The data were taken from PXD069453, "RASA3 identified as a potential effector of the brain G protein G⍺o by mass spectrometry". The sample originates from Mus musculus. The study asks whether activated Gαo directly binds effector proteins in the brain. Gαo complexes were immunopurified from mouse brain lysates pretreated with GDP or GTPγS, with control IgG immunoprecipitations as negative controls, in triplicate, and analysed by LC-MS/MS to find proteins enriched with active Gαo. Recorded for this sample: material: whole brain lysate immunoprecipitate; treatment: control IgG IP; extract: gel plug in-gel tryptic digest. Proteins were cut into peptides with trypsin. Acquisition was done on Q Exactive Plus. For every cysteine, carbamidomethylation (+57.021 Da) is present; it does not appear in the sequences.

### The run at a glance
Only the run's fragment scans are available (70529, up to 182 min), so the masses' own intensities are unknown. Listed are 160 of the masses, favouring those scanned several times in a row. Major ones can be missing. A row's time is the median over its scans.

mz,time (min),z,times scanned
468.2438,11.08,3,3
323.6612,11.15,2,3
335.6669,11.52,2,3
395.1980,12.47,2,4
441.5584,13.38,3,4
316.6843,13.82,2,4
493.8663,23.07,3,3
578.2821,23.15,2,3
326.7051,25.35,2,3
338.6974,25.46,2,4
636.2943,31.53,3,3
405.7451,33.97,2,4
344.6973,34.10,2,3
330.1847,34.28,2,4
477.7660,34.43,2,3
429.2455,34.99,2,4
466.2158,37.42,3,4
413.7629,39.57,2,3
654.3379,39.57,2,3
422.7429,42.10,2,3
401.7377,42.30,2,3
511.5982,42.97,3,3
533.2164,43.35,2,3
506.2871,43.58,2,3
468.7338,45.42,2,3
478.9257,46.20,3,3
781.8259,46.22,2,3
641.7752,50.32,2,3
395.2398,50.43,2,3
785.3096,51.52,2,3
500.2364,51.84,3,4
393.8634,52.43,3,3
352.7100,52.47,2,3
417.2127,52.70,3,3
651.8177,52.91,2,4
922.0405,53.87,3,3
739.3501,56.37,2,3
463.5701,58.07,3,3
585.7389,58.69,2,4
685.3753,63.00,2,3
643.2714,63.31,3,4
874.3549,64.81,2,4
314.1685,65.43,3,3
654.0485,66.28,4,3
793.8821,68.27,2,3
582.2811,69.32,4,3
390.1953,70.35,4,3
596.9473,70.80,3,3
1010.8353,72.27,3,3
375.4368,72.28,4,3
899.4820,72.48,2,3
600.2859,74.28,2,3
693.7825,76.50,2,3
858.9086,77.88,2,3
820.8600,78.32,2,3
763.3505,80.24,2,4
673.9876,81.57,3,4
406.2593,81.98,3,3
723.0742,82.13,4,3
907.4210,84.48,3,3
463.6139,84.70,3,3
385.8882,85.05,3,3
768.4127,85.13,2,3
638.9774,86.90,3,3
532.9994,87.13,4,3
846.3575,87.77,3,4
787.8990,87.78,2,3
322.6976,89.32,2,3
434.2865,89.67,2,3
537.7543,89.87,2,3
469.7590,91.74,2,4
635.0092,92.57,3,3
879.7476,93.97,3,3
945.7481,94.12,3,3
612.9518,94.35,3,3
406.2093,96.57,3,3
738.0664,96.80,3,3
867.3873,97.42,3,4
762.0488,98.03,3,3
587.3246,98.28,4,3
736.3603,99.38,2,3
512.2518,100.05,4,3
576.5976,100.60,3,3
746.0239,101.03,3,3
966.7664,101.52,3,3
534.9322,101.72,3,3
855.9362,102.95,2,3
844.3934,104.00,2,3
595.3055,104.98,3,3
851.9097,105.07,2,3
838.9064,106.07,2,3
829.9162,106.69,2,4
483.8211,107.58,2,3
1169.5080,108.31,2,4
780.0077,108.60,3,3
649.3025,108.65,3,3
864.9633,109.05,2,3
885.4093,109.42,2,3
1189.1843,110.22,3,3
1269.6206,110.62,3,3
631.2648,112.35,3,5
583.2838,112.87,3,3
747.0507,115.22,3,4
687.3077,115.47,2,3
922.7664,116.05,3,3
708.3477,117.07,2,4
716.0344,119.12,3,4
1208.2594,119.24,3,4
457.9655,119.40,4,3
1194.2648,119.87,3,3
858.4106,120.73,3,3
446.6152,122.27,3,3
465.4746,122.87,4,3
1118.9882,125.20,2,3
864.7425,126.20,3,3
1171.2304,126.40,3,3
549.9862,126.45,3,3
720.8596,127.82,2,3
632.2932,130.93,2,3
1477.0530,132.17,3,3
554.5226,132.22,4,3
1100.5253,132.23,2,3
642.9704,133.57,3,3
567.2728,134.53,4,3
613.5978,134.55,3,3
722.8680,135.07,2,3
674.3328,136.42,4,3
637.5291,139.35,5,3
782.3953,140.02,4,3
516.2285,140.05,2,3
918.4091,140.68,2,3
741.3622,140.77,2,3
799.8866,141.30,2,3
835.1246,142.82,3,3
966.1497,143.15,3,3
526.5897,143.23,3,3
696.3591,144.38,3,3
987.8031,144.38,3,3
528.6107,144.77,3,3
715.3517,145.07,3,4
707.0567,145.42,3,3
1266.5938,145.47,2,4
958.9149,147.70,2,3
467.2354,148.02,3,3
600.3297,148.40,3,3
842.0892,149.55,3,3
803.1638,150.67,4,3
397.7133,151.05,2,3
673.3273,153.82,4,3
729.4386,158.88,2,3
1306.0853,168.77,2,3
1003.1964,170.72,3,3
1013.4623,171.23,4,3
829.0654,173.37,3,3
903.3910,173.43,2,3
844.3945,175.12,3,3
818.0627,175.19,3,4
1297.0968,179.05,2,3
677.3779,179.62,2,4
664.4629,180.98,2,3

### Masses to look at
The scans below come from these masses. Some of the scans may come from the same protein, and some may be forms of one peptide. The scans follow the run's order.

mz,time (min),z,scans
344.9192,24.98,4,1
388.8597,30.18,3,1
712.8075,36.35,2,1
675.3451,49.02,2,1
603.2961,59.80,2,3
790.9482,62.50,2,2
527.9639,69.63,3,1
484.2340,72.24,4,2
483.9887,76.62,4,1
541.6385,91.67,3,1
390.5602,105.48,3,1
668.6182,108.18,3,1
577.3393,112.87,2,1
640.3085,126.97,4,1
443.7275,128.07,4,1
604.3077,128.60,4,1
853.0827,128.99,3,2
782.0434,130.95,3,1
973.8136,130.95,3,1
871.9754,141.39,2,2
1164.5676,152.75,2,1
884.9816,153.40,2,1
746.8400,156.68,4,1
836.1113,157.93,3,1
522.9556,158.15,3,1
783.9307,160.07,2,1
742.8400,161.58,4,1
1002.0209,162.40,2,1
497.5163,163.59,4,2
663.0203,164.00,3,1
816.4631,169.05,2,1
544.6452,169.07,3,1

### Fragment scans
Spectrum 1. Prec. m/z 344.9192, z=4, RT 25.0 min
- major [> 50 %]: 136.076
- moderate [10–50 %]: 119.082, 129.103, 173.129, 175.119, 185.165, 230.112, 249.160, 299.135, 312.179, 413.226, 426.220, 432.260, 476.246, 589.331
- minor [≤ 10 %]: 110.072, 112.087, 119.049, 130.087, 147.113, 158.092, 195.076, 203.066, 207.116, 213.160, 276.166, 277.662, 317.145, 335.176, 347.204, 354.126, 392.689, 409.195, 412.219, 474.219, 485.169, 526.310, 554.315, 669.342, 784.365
Suggested sequence: TQSIYDDKNHR
Posterior probability: 0.99
Next best: none
Matched peaks: 110.072 (H immonium), 112.087 (R-NH3 immonium), 136.076 (Y immonium), 158.092 (y1-NH3), 175.119 (y1), 230.112 (b2), 277.662 (y4^2), 299.135 (b3-H2O), 312.179 (y2), 317.145 (b3), 335.176 (y5^2), 392.689 (y6^2), 409.195 (y3-NH3), 412.219 (b4-H2O), 426.220 (y3), 474.219 (y7^2), 554.315 (y4), 669.342 (y5), 784.365 (y6)

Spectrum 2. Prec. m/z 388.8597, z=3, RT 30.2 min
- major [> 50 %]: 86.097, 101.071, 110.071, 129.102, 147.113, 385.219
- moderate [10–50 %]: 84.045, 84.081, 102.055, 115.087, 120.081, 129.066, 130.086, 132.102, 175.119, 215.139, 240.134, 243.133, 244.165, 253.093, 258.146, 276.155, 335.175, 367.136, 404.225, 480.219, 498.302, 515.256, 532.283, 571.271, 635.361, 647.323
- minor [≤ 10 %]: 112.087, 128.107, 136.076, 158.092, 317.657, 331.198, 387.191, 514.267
Suggested sequence: DHNIPQESPK
Posterior probability: 0.99
Next best: none
Matched peaks: 84.045 (E-H2O immonium), 84.081 (K-NH3 immonium), 86.097 (L/I immonium), 101.071 (Q immonium), 102.055 (E immonium), 110.071 (H immonium), 129.102 (y1-H2O), 130.086 (y1-NH3), 147.113 (y1), 244.165 (y2), 253.093 (b2), 331.198 (y3), 367.136 (b3), 480.219 (b4), 571.271 (y5-NH3)

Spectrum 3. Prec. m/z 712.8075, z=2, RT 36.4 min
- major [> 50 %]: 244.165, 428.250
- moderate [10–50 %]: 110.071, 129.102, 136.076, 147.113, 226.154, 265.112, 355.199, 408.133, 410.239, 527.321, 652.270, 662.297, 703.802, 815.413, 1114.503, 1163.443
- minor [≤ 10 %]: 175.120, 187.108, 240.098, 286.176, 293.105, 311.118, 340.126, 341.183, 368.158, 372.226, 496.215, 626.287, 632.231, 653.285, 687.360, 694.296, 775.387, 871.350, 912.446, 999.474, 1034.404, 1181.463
Suggested sequence: (+42.01)-MHDSHLSSDEPK
Posterior probability: 0.85
Next best: something else (confidence 0.15)
Matched peaks: 110.071 (H immonium), 129.102 (y1-H2O), 147.113 (y1), 226.154 (y2-H2O), 244.165 (y2), 293.105 (b2-H2O), 311.118 (b2), 340.126 (internal HDS), 355.199 (y3-H2O), 408.133 (b3-H2O), 626.287 (y11^2), 632.231 (b5-H2O), 662.297 (y6), 703.802 (prec-H2O^2), 775.387 (y7), 912.446 (y8), 999.474 (y9), 1034.404 (b9-H2O), 1114.503 (y10), 1163.443 (b10-H2O), 1181.463 (b10)

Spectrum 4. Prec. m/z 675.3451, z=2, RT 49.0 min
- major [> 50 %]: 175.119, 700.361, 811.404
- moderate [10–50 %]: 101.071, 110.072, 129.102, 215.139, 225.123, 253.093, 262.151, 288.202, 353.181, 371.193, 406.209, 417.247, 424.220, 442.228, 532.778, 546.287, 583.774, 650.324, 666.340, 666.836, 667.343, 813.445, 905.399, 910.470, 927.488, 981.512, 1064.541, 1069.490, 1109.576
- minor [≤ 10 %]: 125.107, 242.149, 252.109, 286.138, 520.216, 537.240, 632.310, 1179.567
Suggested sequence: (+42.01)-KDHNIPGELER
Posterior probability: 0.85
Next best: something else (confidence 0.15)
Matched peaks: 110.072 (H immonium), 175.119 (y1), 252.109 (internal HN), 253.093 (internal DH), 286.138 (b2), 417.247 (y3), 520.216 (b4-NH3), 532.778 (y9^2), 537.240 (b4), 546.287 (y4), 632.310 (b5-H2O), 650.324 (b5), 666.340 (prec-H2O^2), 666.836 (prec-NH3^2), 700.361 (y6), 813.445 (y7), 927.488 (y8), 1064.541 (y9), 1179.567 (y10)

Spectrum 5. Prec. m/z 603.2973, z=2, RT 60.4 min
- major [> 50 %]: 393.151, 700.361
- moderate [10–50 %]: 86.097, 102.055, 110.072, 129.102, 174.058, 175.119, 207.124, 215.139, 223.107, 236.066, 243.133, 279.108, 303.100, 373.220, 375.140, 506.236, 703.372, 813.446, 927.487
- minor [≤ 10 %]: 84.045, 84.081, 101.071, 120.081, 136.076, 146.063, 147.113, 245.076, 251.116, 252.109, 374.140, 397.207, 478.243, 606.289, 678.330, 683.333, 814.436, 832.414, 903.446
Suggested sequence: (+26.02)-DHNIPGELER
Posterior probability: 0.35
Next best: something else (confidence 0.65)
Matched peaks: 84.045 (E-H2O immonium), 86.097 (L/I immonium), 102.055 (E immonium), 110.072 (H immonium), 175.119 (y1), 215.139 (internal EL-CO), 243.133 (internal EL), 251.116 (a2), 252.109 (internal HN), 279.108 (b2), 375.140 (b3-H2O), 393.151 (b3), 397.207 (internal IPGE), 478.243 (a4), 506.236 (b4), 683.333 (y6-NH3), 700.361 (y6), 813.446 (y7), 927.487 (y8)

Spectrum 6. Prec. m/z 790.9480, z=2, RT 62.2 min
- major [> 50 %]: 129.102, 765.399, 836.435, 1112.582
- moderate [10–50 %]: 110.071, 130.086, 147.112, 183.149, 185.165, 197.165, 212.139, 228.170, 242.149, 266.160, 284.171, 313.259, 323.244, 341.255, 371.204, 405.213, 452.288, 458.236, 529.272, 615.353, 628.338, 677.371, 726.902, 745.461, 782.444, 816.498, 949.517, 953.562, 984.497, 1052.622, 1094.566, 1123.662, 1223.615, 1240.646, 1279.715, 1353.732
Suggested sequence: KVIQYLAHVASSHK
Posterior probability: 0.99
Next best: none
Matched peaks: 110.071 (H immonium), 129.102 (y1-H2O), 130.086 (y1-NH3), 147.112 (y1), 228.170 (b2), 242.149 (internal IQ), 266.160 (y2-H2O), 284.171 (y2), 313.259 (a3), 323.244 (b3-H2O), 341.255 (b3), 371.204 (y3), 405.213 (internal IQY), 452.288 (b4-NH3), 458.236 (y4), 529.272 (y5), 615.353 (b5-NH3), 628.338 (y6), 677.371 (y12^2), 726.902 (y13^2), 745.461 (b6), 765.399 (y7), 782.444 (prec-NH3^2), 816.498 (b7), 836.435 (y8), 949.517 (y9), 953.562 (b8), 1052.622 (b9), 1094.566 (y10-H2O), 1112.582 (y10), 1123.662 (b10), 1223.615 (y11-NH3), 1240.646 (y11), 1279.715 (b12-H2O), 1353.732 (y12)

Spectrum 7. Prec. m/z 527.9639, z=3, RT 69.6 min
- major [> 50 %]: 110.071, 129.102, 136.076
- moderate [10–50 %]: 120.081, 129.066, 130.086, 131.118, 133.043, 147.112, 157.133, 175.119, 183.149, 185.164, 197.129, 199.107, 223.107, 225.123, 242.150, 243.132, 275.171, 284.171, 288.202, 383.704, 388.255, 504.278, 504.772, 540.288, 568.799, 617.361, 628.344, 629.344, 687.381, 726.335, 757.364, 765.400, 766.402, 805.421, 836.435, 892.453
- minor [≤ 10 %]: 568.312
Compared with scan 6, the neutral mass is about 0.99 Da heavier. Recurring here: that scan's y1, y2, y6, y7 and y8.
Suggested sequence: KVIQ(+0.98)YLAHVASSHK
Posterior probability: 0.75
Next best: KVIQYLAHVASSHK isolated at M+1 (confidence 0.05); something else (confidence 0.20)
Deamidation and a 13C precursor both add about 1 Da.
Matched peaks (top candidate): 110.071 (H immonium), 129.102 (y1-H2O), 130.086 (y1-NH3), 136.076 (Y immonium), 147.112 (y1), 284.171 (y2), 628.344 (y6), 765.400 (y7), 836.435 (y8)

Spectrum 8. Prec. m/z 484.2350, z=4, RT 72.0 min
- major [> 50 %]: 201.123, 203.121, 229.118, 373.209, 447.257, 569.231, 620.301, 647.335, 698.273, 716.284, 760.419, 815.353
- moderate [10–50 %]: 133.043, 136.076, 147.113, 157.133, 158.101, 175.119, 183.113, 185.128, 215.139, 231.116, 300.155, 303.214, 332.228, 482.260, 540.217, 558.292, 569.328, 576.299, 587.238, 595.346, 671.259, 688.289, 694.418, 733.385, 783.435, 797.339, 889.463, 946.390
Suggested sequence: EERGDEVMVELAEN(+0.98)GKK
Posterior probability: 0.99
Next best: none
Matched peaks: 147.113 (y1), 157.133 (internal LA-CO), 185.128 (internal LA), 201.123 (internal EV-CO), 203.121 (internal VM-CO), 229.118 (internal EV), 231.116 (internal VM), 332.228 (y3), 447.257 (y4), 558.292 (y5-H2O), 569.231 (b5-H2O), 576.299 (y5), 587.238 (b5), 647.335 (y6), 688.289 (a6), 698.273 (b6-H2O), 716.284 (b6), 760.419 (y7), 797.339 (b7-H2O), 815.353 (b7), 889.463 (y8), 946.390 (b8)

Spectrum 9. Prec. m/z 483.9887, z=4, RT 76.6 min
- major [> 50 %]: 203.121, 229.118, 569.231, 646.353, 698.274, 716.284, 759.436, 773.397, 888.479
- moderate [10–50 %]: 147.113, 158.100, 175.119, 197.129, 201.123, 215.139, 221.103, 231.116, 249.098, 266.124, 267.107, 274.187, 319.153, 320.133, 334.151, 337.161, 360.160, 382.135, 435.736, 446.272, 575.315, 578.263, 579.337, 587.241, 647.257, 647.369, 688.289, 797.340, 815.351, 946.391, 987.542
Against scan 8, this peptide measures about 0.99 Da lighter. Shared peaks include that scan's b5, b6, b7, b8 and y1. Moved by the same mass: scan 8's y4 to 446.272, y5 to 575.315, y6 to 646.353, y7 to 759.436, y8 to 888.479.
Suggested sequence: EERGDEVMVELAENGKK
Posterior probability: 0.99
Next best: none
Matched peaks: 147.113 (y1), 201.123 (internal EV-CO), 203.121 (internal VM-CO), 229.118 (internal EV), 231.116 (internal VM), 360.160 (internal EVM), 435.736 (y8-H2O^2), 446.272 (y4), 569.231 (b5-H2O), 575.315 (y5), 587.241 (b5), 646.353 (y6), 688.289 (a6), 698.274 (b6-H2O), 716.284 (b6), 759.436 (y7), 797.340 (b7-H2O), 815.351 (b7), 888.479 (y8), 946.391 (b8), 987.542 (y9)

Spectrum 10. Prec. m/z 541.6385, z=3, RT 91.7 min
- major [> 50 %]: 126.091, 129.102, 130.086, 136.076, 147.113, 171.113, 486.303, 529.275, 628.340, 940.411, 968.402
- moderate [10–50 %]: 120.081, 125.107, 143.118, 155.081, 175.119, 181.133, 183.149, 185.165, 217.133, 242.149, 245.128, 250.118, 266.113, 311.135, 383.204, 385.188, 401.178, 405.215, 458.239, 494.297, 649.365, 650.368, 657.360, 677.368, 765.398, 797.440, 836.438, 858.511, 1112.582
Compared with scan 6, the neutral mass is about 42.01 Da heavier. Recurring here: scan 6's y1, y4, y5, y6, y7, y8, y10 and y12^2. Moved by the same mass: that scan's b7 to 858.511.
Suggested sequence: (+42.01)-KVIQYLAHVASSHK
Posterior probability: 0.90
Next best: none
Matched peaks: 129.102 (y1-H2O), 130.086 (y1-NH3), 136.076 (Y immonium), 143.118 (a1), 147.113 (y1), 171.113 (b1), 242.149 (internal IQ), 383.204 (y7^2), 405.215 (internal IQY), 458.239 (y4), 494.297 (b4-NH3), 529.275 (y5), 628.340 (y6), 657.360 (b5-NH3), 677.368 (y12^2), 765.398 (y7), 836.438 (y8), 858.511 (b7), 1112.582 (y10)

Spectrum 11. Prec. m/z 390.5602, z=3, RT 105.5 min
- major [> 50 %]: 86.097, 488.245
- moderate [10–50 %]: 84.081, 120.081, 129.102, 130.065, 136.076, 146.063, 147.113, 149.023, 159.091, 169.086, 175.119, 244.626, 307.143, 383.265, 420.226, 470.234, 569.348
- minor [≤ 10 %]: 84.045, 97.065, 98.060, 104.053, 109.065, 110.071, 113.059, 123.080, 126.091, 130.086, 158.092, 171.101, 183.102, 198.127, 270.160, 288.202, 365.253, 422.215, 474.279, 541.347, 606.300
Suggested sequence: not identified

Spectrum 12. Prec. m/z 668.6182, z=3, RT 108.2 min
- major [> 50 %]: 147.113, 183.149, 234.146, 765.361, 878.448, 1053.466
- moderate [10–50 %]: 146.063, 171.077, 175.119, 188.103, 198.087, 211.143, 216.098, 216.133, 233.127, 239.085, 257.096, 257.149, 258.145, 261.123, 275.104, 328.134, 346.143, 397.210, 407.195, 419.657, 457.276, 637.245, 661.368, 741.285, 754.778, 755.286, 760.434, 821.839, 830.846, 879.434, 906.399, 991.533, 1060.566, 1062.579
Suggested sequence: NTQPIMDTDGSYFVYSK, carrying a calcium ion in place of two protons (+37.947 Da) at an undetermined site
Posterior probability: 0.40
Next best: something else (confidence 0.60)
Matched peaks: 147.113 (y1), 188.103 (a2), 198.087 (b2-H2O), 216.098 (b2), 216.133 (y2-H2O), 234.146 (y2), 397.210 (y3), 821.839 (y14-H2O^2), 830.846 (y14^2)

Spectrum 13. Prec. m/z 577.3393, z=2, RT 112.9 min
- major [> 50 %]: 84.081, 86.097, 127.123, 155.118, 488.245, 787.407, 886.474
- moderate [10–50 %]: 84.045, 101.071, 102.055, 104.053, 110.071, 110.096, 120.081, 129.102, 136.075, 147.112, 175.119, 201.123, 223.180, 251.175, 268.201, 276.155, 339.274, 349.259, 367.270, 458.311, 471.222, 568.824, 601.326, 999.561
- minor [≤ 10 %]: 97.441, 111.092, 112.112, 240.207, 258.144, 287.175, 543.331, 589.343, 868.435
Suggested sequence: (+26.02)-KLVWIPSER
Posterior probability: 0.90
Next best: none
Matched peaks: 84.045 (E-H2O immonium), 84.081 (K-NH3 immonium), 86.097 (L/I immonium), 102.055 (E immonium), 127.123 (a1), 155.118 (b1), 175.119 (y1), 240.207 (a2), 251.175 (b2-NH3), 268.201 (b2), 339.274 (a3), 349.259 (b3-H2O), 367.270 (b3), 471.222 (y4-NH3), 488.245 (y4), 568.824 (prec-NH3^2), 601.326 (y5), 787.407 (y6), 886.474 (y7), 999.561 (y8)

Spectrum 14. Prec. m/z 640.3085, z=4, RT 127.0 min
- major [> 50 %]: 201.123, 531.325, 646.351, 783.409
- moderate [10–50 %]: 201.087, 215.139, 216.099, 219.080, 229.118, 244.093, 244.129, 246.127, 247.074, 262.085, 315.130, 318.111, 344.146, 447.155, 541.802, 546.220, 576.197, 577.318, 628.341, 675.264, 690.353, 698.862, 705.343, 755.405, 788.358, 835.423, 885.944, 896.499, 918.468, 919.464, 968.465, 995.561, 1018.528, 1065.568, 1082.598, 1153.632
Suggested sequence: VEDMAELTCLNEASVLHN(+0.98)LKDR
Posterior probability: 0.98
Next best: none
Matched peaks: 201.087 (internal AE), 201.123 (a2), 215.139 (internal LT), 216.099 (internal NE-CO), 219.080 (internal DM-CO), 229.118 (b2), 244.093 (internal NE), 244.129 (internal KD), 247.074 (internal DM), 262.085 (internal TC), 315.130 (internal NEA), 318.111 (internal DMA), 344.146 (b3), 447.155 (internal EDMA), 531.325 (y4), 541.802 (y9^2), 546.220 (b5), 577.318 (y10^2), 628.341 (y5-H2O), 646.351 (y5), 675.264 (b6), 690.353 (y12-NH3^2), 698.862 (y12^2), 755.405 (y13^2), 783.409 (y6), 835.423 (y14^2), 885.944 (y15^2), 896.499 (y7), 995.561 (y8), 1065.568 (y9-NH3), 1082.598 (y9), 1153.632 (y10)

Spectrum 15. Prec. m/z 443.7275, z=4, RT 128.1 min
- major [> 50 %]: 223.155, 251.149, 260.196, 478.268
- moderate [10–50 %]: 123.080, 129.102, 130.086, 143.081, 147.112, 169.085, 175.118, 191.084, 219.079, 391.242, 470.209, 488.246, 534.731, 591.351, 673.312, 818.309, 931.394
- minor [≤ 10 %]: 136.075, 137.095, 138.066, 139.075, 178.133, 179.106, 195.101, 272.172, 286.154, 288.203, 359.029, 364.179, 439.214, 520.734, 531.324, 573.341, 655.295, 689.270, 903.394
Suggested sequence: HIMGFSHEEILSMLK
Posterior probability: 0.99
Next best: none
Matched peaks: 129.102 (y1-H2O), 130.086 (y1-NH3), 147.112 (y1), 191.084 (internal SM-CO), 219.079 (internal SM), 223.155 (a2), 251.149 (b2), 260.196 (y2), 364.179 (b3-H2O), 439.214 (b4), 470.209 (b8^2), 478.268 (y4), 534.731 (b9^2), 573.341 (y5-H2O), 591.351 (y5), 655.295 (b6-H2O), 673.312 (b6)

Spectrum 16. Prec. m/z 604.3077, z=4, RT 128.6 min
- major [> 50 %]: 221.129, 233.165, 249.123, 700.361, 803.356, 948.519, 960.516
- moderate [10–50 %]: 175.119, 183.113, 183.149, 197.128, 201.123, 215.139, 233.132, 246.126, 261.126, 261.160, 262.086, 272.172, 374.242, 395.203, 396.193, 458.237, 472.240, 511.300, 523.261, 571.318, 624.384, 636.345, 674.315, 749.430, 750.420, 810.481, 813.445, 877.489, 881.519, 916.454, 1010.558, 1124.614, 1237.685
Suggested sequence: KVEDMAELTCLNEASVLHNLK
Posterior probability: 0.99
Next best: none
Matched peaks: 374.242 (y3), 472.240 (b4), 511.300 (y4), 624.384 (y5), 674.315 (b6), 803.356 (b7), 810.481 (y7), 881.519 (y8), 916.454 (b8), 1010.558 (y9), 1124.614 (y10), 1237.685 (y11)

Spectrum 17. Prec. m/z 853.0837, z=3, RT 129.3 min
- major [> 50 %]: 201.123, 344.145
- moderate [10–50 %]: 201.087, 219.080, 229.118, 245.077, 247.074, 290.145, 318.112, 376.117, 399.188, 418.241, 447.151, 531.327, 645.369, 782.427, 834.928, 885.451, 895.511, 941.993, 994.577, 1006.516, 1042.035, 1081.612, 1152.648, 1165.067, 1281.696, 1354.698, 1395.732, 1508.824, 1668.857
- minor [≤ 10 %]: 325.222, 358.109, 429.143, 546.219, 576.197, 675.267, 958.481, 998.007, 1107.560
Compared with scan 14, the neutral mass is about 0.98 Da lighter. Shared peaks include that scan's b2, b3, b5, b6 and y4. Moved by the same mass: scan 14's y5 to 645.369, y6 to 782.427, y7 to 895.511, y8 to 994.577, y9 to 1081.612.
Suggested sequence: VEDMAELTCLNEASVLHNLKDR
Posterior probability: 0.99
Next best: none
Matched peaks: 201.087 (internal AE), 201.123 (a2), 219.080 (internal DM-CO), 229.118 (b2), 245.077 (internal ED), 247.074 (internal DM), 290.145 (y2), 318.112 (internal DMA), 344.145 (b3), 358.109 (internal EDM-H2O), 376.117 (internal EDM), 418.241 (y3), 447.151 (internal EDMA), 531.327 (y4), 546.219 (b5), 645.369 (y5), 675.267 (b6), 782.427 (y6), 834.928 (y14^2), 885.451 (y15^2), 895.511 (y7), 941.993 (y16^2), 994.577 (y8), 998.007 (y17-NH3^2), 1006.516 (y17^2), 1042.035 (y18^2), 1081.612 (y9), 1107.560 (y19^2), 1152.648 (y10), 1165.067 (y20^2), 1281.696 (y11), 1395.732 (y12), 1508.824 (y13), 1668.857 (y14)

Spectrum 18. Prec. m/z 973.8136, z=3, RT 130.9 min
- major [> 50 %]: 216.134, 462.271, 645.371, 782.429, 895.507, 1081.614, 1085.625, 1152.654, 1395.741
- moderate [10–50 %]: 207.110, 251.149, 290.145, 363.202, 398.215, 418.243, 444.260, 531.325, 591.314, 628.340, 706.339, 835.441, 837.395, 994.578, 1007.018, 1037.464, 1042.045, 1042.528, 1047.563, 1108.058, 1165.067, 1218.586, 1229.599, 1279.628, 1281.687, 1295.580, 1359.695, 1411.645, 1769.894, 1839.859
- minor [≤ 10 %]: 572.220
Compared with scan 17, this peptide measures about 362.19 Da heavier. Recurring here: scan 17's y7, y8, y9, y10, y11, y12, y18^2 and y20^2. Shifted by that mass: that scan's b2 to 591.314 (b5 here), b3 to 706.339 (b6 here), b6 to 1037.464 (b9 here).
Suggested sequence: FSKVEDMAELTCLNEASVLHNLKDR
Posterior probability: 0.99
Next best: none
Matched peaks: 207.110 (a2), 216.134 (internal SK), 251.149 (internal LH), 290.145 (y2), 363.202 (b3), 418.243 (y3), 444.260 (b4-H2O), 462.271 (b4), 531.325 (y4), 591.314 (b5), 628.340 (y5-NH3), 645.371 (y5), 706.339 (b6), 782.429 (y6), 837.395 (b7), 895.507 (y7), 994.578 (y8), 1037.464 (b9), 1042.045 (y18^2), 1081.614 (y9), 1152.654 (y10), 1165.067 (y20^2), 1229.599 (y21^2), 1281.687 (y11), 1395.741 (y12), 1411.645 (b12), 1769.894 (y15)

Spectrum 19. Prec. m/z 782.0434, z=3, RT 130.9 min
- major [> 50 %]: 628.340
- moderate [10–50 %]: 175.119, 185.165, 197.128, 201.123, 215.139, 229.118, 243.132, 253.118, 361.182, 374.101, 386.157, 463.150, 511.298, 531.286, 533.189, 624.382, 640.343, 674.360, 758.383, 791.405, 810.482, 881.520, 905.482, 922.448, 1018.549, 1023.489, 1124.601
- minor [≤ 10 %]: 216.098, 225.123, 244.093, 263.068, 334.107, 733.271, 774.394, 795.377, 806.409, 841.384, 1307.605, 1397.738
Suggested sequence: (+42.01)-VEDM(+15.99)AELTCLNEASVLHNLK
Posterior probability: 0.35
Next best: something else (confidence 0.65)
Matched peaks: 243.132 (a2), 253.118 (b2-H2O), 334.107 (internal DM(+15.99)A), 386.157 (b3), 463.150 (internal EDM(+15.99)A), 511.298 (y4), 533.189 (b4), 624.382 (y5), 733.271 (b6), 810.482 (y7), 881.520 (y8), 1124.601 (y10)

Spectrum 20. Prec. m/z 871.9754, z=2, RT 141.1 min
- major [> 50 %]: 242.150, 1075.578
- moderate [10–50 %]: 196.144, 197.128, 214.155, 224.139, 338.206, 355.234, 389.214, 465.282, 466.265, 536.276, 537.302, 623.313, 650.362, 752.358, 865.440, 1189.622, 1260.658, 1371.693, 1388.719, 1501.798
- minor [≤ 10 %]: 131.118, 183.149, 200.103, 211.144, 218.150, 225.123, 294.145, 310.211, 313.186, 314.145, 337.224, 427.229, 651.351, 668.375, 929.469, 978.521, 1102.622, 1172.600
Suggested sequence: QLLQANPILESFGNAK
Posterior probability: 0.99
Next best: none
Matched peaks: 183.149 (internal PI-CO), 200.103 (internal QA), 211.144 (internal PI), 214.155 (a2), 218.150 (y2), 224.139 (b2-H2O), 225.123 (b2-NH3), 242.150 (b2), 313.186 (internal LQA), 314.145 (internal QAN), 337.224 (b3-H2O), 338.206 (b3-NH3), 355.234 (b3), 389.214 (y4), 427.229 (internal LQAN), 465.282 (b4-H2O), 466.265 (b4-NH3), 537.302 (b5-NH3), 623.313 (y6), 650.362 (b6-H2O), 651.351 (b6-NH3), 668.375 (b6), 752.358 (y7), 865.440 (y8), 978.521 (y9), 1075.578 (y10), 1102.622 (b10-H2O), 1172.600 (y11-NH3), 1189.622 (y11), 1260.658 (y12), 1371.693 (y13-NH3), 1388.719 (y13), 1501.798 (y14)

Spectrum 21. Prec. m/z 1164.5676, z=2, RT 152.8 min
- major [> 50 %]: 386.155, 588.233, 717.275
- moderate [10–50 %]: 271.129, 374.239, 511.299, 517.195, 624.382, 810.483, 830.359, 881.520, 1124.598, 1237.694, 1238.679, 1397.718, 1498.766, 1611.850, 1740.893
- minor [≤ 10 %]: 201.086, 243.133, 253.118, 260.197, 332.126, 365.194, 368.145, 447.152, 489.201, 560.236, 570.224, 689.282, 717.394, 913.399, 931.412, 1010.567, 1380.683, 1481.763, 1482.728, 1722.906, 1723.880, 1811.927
Against scan 16, this peptide measures about 86.08 Da lighter. The peaks in common include scan 16's y3, y4, y5, y7, y8, y9, y10 and y11. Shifted by that mass: scan 16's b4 to 386.155 (b3 here), b6 to 588.233 (b5 here), b7 to 717.275 (b6 here), b8 to 830.359 (b7 here).
Suggested sequence: (+42.01)-VEDMAELTCLNEASVLHNLK
Posterior probability: 0.90
Next best: none
Matched peaks: 201.086 (internal AE), 243.133 (a2), 253.118 (b2-H2O), 260.197 (y2), 271.129 (b2), 332.126 (internal MAE), 365.194 (internal LHN), 368.145 (b3-H2O), 374.239 (y3), 386.155 (b3), 447.152 (internal EDMA), 489.201 (a4), 511.299 (y4), 517.195 (b4), 560.236 (a5), 570.224 (b5-H2O), 588.233 (b5), 624.382 (y5), 689.282 (a6), 717.275 (b6), 810.483 (y7), 830.359 (b7), 881.520 (y8), 913.399 (b8-H2O), 931.412 (b8), 1010.567 (y9), 1124.598 (y10), 1237.694 (y11), 1380.683 (y12-NH3), 1397.718 (y12), 1498.766 (y13), 1611.850 (y14), 1723.880 (y15-NH3), 1740.893 (y15), 1811.927 (y16)

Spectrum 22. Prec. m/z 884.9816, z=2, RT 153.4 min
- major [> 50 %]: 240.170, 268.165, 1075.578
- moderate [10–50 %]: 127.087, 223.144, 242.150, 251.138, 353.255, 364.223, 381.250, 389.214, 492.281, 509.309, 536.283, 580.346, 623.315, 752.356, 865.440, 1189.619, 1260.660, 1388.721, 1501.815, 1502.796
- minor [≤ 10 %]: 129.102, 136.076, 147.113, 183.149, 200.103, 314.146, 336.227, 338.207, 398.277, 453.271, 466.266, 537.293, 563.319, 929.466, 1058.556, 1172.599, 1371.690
Relative to scan 20, the neutral mass is about 26.01 Da heavier. Recurring here: that scan's y6, y7, y8, y10, y11, y12, y13 and y14. Moved by the same mass: scan 20's b2 to 268.165, b3 to 381.250.
Suggested sequence: (+26.02)-QLLQANPILESFGNAK
Posterior probability: 0.55
Next best: something else (confidence 0.45)
Matched peaks: 127.087 (a1), 129.102 (y1-H2O), 147.113 (y1), 200.103 (internal QA), 240.170 (a2), 242.150 (internal LQ), 251.138 (b2-NH3), 268.165 (b2), 314.146 (internal QAN), 353.255 (a3), 364.223 (b3-NH3), 381.250 (b3), 389.214 (y4), 453.271 (internal PILE), 492.281 (b4-NH3), 509.309 (b4), 536.283 (y5), 563.319 (b5-NH3), 580.346 (b5), 623.315 (y6), 752.356 (y7), 865.440 (y8), 1058.556 (y10-NH3), 1075.578 (y10), 1172.599 (y11-NH3), 1189.619 (y11), 1260.660 (y12), 1371.690 (y13-NH3), 1388.721 (y13), 1501.815 (y14)

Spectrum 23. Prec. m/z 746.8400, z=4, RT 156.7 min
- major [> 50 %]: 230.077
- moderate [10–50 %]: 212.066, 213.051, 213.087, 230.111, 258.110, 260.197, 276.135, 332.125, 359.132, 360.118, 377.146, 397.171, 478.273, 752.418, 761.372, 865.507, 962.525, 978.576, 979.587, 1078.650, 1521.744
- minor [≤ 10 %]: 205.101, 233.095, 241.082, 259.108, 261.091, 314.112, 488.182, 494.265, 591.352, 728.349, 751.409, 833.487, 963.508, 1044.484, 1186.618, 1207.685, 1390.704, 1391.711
Suggested sequence: DNFQETM(+15.99)EAMHIMGFSHEEILSMLK
Posterior probability: 0.50
Next best: DNFQETMEAM(+15.99)HIMGFSHEEILSMLK (confidence 0.40)
The fragments leave the site open.
Matched peaks (top candidate): 212.066 (b2-H2O), 213.051 (b2-NH3), 230.077 (b2), 258.110 (internal QE), 260.197 (y2), 276.135 (internal FQ), 332.125 (internal EAM), 359.132 (b3-H2O), 360.118 (b3-NH3), 377.146 (b3), 478.273 (y4), 488.182 (b4-NH3), 591.352 (y5), 761.372 (y13^2), 833.487 (y7), 962.525 (y8), 1186.618 (y10), 1390.704 (y12), 1391.711 (y12 M+1), 1521.744 (y13)

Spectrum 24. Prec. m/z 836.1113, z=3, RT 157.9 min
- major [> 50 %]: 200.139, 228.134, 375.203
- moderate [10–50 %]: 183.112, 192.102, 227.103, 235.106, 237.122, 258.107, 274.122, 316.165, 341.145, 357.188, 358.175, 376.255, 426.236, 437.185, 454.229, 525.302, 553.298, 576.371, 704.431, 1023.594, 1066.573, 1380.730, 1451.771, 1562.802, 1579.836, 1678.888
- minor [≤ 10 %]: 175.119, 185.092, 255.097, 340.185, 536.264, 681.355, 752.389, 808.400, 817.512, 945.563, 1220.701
Suggested sequence: NLFPENLVQACFQQIQTVTKK
Posterior probability: 0.99
Next best: none
Matched peaks: 200.139 (a2), 227.103 (internal PE), 228.134 (b2), 341.145 (internal PEN), 357.188 (b3-H2O), 358.175 (b3-NH3), 375.203 (b3), 376.255 (y3), 454.229 (internal PENL), 553.298 (internal PENLV), 576.371 (y5), 681.355 (internal PENLVQ), 704.431 (y6), 817.512 (y7), 945.563 (y8), 1066.573 (y18^2), 1220.701 (y10), 1380.730 (y11), 1451.771 (y12), 1562.802 (y13-NH3), 1579.836 (y13), 1678.888 (y14)

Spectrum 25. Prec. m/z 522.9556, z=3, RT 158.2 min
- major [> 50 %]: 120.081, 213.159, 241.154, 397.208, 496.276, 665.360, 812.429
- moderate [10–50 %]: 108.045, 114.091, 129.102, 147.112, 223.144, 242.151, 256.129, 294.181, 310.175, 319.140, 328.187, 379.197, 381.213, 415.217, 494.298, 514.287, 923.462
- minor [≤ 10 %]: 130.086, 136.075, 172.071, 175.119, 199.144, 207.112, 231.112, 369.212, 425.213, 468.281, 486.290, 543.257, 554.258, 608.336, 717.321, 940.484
Suggested sequence: (+42.01)-VVSSVLQFGNISFK
Posterior probability: 0.90
Next best: none
Matched peaks: 114.091 (a1), 120.081 (F immonium), 129.102 (y1-H2O), 130.086 (y1-NH3), 147.112 (y1), 172.071 (internal GN), 213.159 (a2), 223.144 (b2-H2O), 241.154 (b2), 242.151 (internal LQ), 294.181 (y2), 310.175 (b3-H2O), 319.140 (internal FGN), 328.187 (b3), 381.213 (y3), 397.208 (b4-H2O), 415.217 (b4), 486.290 (a5), 494.298 (y4), 496.276 (b5-H2O), 514.287 (b5), 608.336 (y5), 665.360 (y6), 812.429 (y7), 923.462 (y8-NH3), 940.484 (y8)

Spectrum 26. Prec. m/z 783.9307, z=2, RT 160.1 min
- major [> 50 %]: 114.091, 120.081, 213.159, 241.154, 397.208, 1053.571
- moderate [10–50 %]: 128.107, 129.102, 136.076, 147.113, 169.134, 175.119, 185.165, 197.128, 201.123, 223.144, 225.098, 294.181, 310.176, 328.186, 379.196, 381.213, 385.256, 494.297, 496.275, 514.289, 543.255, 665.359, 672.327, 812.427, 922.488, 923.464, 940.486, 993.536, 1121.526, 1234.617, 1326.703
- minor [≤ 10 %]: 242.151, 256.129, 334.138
The same neutral mass as scan 25, at another charge, but 2 min later. Shared peaks include that scan's b5, y1, y2, y3, y4, y6, y7 and y8.
Suggested sequence: (+42.01)-VVSSVLQFGNISFK
Posterior probability: 0.85
Next best: something else (confidence 0.15)
Matched peaks: 114.091 (a1), 120.081 (F immonium), 129.102 (y1-H2O), 147.113 (y1), 201.123 (internal IS), 213.159 (a2), 223.144 (b2-H2O), 241.154 (b2), 242.151 (internal LQ), 294.181 (y2), 310.176 (b3-H2O), 328.186 (b3), 381.213 (y3), 397.208 (b4-H2O), 494.297 (y4), 496.275 (b5-H2O), 514.289 (b5), 665.359 (y6), 812.427 (y7), 923.464 (y8-NH3), 940.486 (y8), 1053.571 (y9), 1326.703 (y12)

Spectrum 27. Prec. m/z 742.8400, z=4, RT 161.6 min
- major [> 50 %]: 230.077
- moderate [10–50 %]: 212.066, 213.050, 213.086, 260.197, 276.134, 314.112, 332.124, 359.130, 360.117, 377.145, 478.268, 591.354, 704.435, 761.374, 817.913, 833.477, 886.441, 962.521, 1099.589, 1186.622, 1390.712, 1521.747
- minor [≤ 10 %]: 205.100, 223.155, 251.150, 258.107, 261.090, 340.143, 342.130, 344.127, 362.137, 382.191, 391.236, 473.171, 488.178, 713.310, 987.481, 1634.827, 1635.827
Against scan 15, this peptide measures about 1196.45 Da heavier. Recurring here: scan 15's y2, y4 and y5.
Suggested sequence: DNFQETMEAMHIMGFSHEEILSMLK
Posterior probability: 0.99
Next best: none
Matched peaks: 212.066 (b2-H2O), 213.050 (b2-NH3), 223.155 (internal HI-CO), 230.077 (b2), 251.150 (internal HI), 258.107 (internal QE), 260.197 (y2), 261.090 (internal ME), 276.134 (internal FQ), 332.124 (internal MEA), 340.143 (internal AMH), 344.127 (internal ETM-H2O), 359.130 (b3-H2O), 360.117 (b3-NH3), 362.137 (internal ETM), 377.145 (b3), 382.191 (internal MHI), 391.236 (y3), 478.268 (y4), 488.178 (b4-NH3), 591.354 (y5), 704.435 (y6), 761.374 (y13^2), 817.913 (y14^2), 833.477 (y7), 886.441 (y15^2), 962.521 (y8), 987.481 (y17^2), 1099.589 (y9), 1186.622 (y10), 1390.712 (y12), 1521.747 (y13), 1634.827 (y14), 1635.827 (y14 M+1)

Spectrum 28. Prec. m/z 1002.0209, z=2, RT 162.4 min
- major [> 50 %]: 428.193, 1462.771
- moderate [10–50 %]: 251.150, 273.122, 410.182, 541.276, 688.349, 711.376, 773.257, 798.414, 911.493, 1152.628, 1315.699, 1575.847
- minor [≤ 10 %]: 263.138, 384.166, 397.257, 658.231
Suggested sequence: (+42.01)-TFHIFYQLLSGAGEHLK
Posterior probability: 0.90
Next best: none
Matched peaks: 251.150 (internal HI), 263.138 (a2), 273.122 (b2-H2O), 397.257 (y3), 410.182 (b3-H2O), 428.193 (b3), 541.276 (b4), 688.349 (b5), 711.376 (y7), 798.414 (y8), 911.493 (y9), 1152.628 (y11), 1315.699 (y12), 1462.771 (y13), 1575.847 (y14)

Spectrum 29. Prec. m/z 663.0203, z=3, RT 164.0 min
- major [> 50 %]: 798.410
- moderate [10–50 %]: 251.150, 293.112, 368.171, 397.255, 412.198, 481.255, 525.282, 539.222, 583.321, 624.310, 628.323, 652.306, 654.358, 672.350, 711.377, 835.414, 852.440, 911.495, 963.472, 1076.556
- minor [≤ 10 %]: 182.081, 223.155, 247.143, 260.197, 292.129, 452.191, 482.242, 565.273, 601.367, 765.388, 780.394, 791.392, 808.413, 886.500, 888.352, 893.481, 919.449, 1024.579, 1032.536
Against scan 28, the neutral mass is about 15.99 Da lighter. Recurring here: that scan's y3, y7, y8 and y9. Moved by the same mass: that scan's b3 to 412.198, b4 to 525.282, b5 to 672.350.
Suggested sequence: (+26.02)-TFHIFYQLLSGAGEHLK
Posterior probability: 0.90
Next best: none
Matched peaks: 223.155 (internal HI-CO), 247.143 (a2), 251.150 (internal HI), 260.197 (y2), 292.129 (internal YQ), 397.255 (y3), 412.198 (b3), 482.242 (b7^2), 525.282 (b4), 583.321 (y5), 654.358 (y6), 672.350 (b5), 711.377 (y7), 780.394 (y8-H2O), 798.410 (y8), 835.414 (b6), 893.481 (y9-H2O), 911.495 (y9), 963.472 (b7), 1024.579 (y10), 1076.556 (b8)

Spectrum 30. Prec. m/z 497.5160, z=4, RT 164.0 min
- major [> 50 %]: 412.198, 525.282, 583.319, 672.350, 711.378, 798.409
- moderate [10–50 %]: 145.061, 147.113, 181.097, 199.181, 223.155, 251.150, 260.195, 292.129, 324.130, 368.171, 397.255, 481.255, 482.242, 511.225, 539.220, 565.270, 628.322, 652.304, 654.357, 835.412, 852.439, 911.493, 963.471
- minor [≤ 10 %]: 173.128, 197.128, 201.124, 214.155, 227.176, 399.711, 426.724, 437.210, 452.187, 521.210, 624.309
The same neutral mass as scan 29, at another charge and at about the same time. Shared peaks include that scan's b7^2, y2, y3, y5, y6, y7, y8 and y9.
Suggested sequence: (+26.02)-TFHIFYQLLSGAGEHLK
Posterior probability: 0.85
Next best: something else (confidence 0.15)
Matched peaks: 145.061 (internal SG), 147.113 (y1), 173.128 (internal LS-CO), 199.181 (internal LL-CO), 201.124 (internal LS), 223.155 (internal HI-CO), 227.176 (internal LL), 251.150 (internal HI), 260.195 (y2), 292.129 (internal YQ), 324.130 (internal GEH), 397.255 (y3), 399.711 (y8^2), 412.198 (b3), 482.242 (b7^2), 525.282 (b4), 583.319 (y5), 654.357 (y6), 672.350 (b5), 711.378 (y7), 798.409 (y8), 835.412 (b6), 911.493 (y9), 963.471 (b7)

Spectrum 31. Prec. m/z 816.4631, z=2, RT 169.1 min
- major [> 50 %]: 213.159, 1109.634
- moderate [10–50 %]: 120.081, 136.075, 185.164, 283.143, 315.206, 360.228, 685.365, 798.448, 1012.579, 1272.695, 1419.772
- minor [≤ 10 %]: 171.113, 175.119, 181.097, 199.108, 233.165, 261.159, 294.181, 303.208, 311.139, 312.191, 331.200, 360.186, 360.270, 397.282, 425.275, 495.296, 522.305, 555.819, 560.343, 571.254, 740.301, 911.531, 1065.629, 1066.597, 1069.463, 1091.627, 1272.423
Suggested sequence: VLFYPTLLYTVFR
Posterior probability: 0.99
Next best: none
Matched peaks: 120.081 (F immonium), 136.075 (Y immonium), 171.113 (internal PT-CO), 175.119 (y1), 181.097 (internal PT-H2O), 185.164 (a2), 199.108 (internal PT), 213.159 (b2), 233.165 (internal LF-CO), 261.159 (internal LF), 283.143 (internal FY-CO), 294.181 (internal PTL-H2O), 311.139 (internal FY), 312.191 (internal PTL), 360.228 (b3), 425.275 (internal PTLL), 522.305 (y4), 685.365 (y5), 798.448 (y6), 911.531 (y7), 1012.579 (y8), 1091.627 (y9-H2O), 1109.634 (y9), 1272.695 (y10), 1419.772 (y11)

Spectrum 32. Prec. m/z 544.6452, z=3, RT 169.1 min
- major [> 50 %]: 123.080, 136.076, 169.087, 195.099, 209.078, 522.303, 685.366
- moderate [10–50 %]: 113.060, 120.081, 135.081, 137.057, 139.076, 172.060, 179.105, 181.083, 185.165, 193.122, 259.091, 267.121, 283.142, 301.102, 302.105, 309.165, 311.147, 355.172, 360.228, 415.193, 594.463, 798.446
The same neutral mass as scan 31, in a different charge state and at about the same time. The peaks in common include scan 31's b3, y4, y5 and y6.
Suggested sequence: VLFYPTLLYTVFR
Posterior probability: 0.90
Next best: none
Matched peaks: 120.081 (F immonium), 136.076 (Y immonium), 185.165 (a2), 360.228 (b3), 522.303 (y4), 685.366 (y5), 798.446 (y6)

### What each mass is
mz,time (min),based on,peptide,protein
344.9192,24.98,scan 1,TQSIYDDKNHR,Slc1a2
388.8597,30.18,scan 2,DHNIPQESPK,a variant or close relative of Myh10
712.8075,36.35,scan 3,(+42.01)-MHDSHLSSDEPK,Slc1a2
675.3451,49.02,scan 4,(+42.01)-KDHNIPGELER,Myh10
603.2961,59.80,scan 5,(+26.02)-DHNIPGELER (only a guess),"Myh10, if the peptide is right"
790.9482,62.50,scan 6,KVIQYLAHVASSHK,Myh10 (or a close relative)
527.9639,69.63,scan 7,KVIQ(+0.98)YLAHVASSHK (uncertain),Myh10 (or a close relative)
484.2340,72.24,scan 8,EERGDEVMVELAEN(+0.98)GKK,Myh10
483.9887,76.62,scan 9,EERGDEVMVELAENGKK,Myh10
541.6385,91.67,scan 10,(+42.01)-KVIQYLAHVASSHK,Myh10 (or a close relative)
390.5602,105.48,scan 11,unlabelled,-
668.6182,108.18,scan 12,NTQPIMDTDGSYFVYSK with a calcium ion in place of two protons (+37.947 Da); the site is not settled (only a guess),"Ighg1 (or a close relative), if the peptide is right"
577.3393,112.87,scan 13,(+26.02)-KLVWIPSER,Myh10
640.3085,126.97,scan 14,VEDMAELTCLNEASVLHN(+0.98)LKDR,Myh10
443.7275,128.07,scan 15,HIMGFSHEEILSMLK,Myh10
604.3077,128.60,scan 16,KVEDMAELTCLNEASVLHNLK,Myh10 (or a close relative)
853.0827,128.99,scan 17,VEDMAELTCLNEASVLHNLKDR,Myh10
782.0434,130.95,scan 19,(+42.01)-VEDM(+15.99)AELTCLNEASVLHNLK (only a guess),"Myh10 (or a close relative), if the peptide is right"
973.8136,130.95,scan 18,FSKVEDMAELTCLNEASVLHNLKDR,Myh10
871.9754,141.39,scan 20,QLLQANPILESFGNAK,Myh10
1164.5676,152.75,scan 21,(+42.01)-VEDMAELTCLNEASVLHNLK,Myh10 (or a close relative)
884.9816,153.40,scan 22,(+26.02)-QLLQANPILESFGNAK (uncertain),"Myh10, if the peptide is right"
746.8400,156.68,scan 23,DNFQETM(+15.99)EAMHIMGFSHEEILSMLK (site uncertain),Myh10
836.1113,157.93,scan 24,NLFPENLVQACFQQIQTVTKK,Slc1a2
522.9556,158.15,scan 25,(+42.01)-VVSSVLQFGNISFK,Myh10
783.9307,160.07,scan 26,(+42.01)-VVSSVLQFGNISFK,Myh10
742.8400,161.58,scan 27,DNFQETMEAMHIMGFSHEEILSMLK,Myh10
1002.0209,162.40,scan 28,(+42.01)-TFHIFYQLLSGAGEHLK,Myh10
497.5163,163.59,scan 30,(+26.02)-TFHIFYQLLSGAGEHLK,Myh10
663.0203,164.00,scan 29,(+26.02)-TFHIFYQLLSGAGEHLK,Myh10
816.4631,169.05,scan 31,VLFYPTLLYTVFR,Ptpmt1
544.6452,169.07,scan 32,VLFYPTLLYTVFR,Ptpmt1

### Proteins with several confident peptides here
- Scans 1, 3 and 24: 3 peptides of Excitatory amino acid transporter 2 (Slc1a2, P43006). These scans cover residues 18-29, 174-194 and 518-528 of its 572 residues.
- Scans 2, 4, 6, 7, 8, 9, 10, 13, 14, 15, 16, 17, 18, 20, 21, 23, 25, 26, 27, 28, 29 and 30: 14 peptides of Myosin-10 (Myh10, Q61879) or of its close relatives. Scans 5, 19 and 22 may belong here too.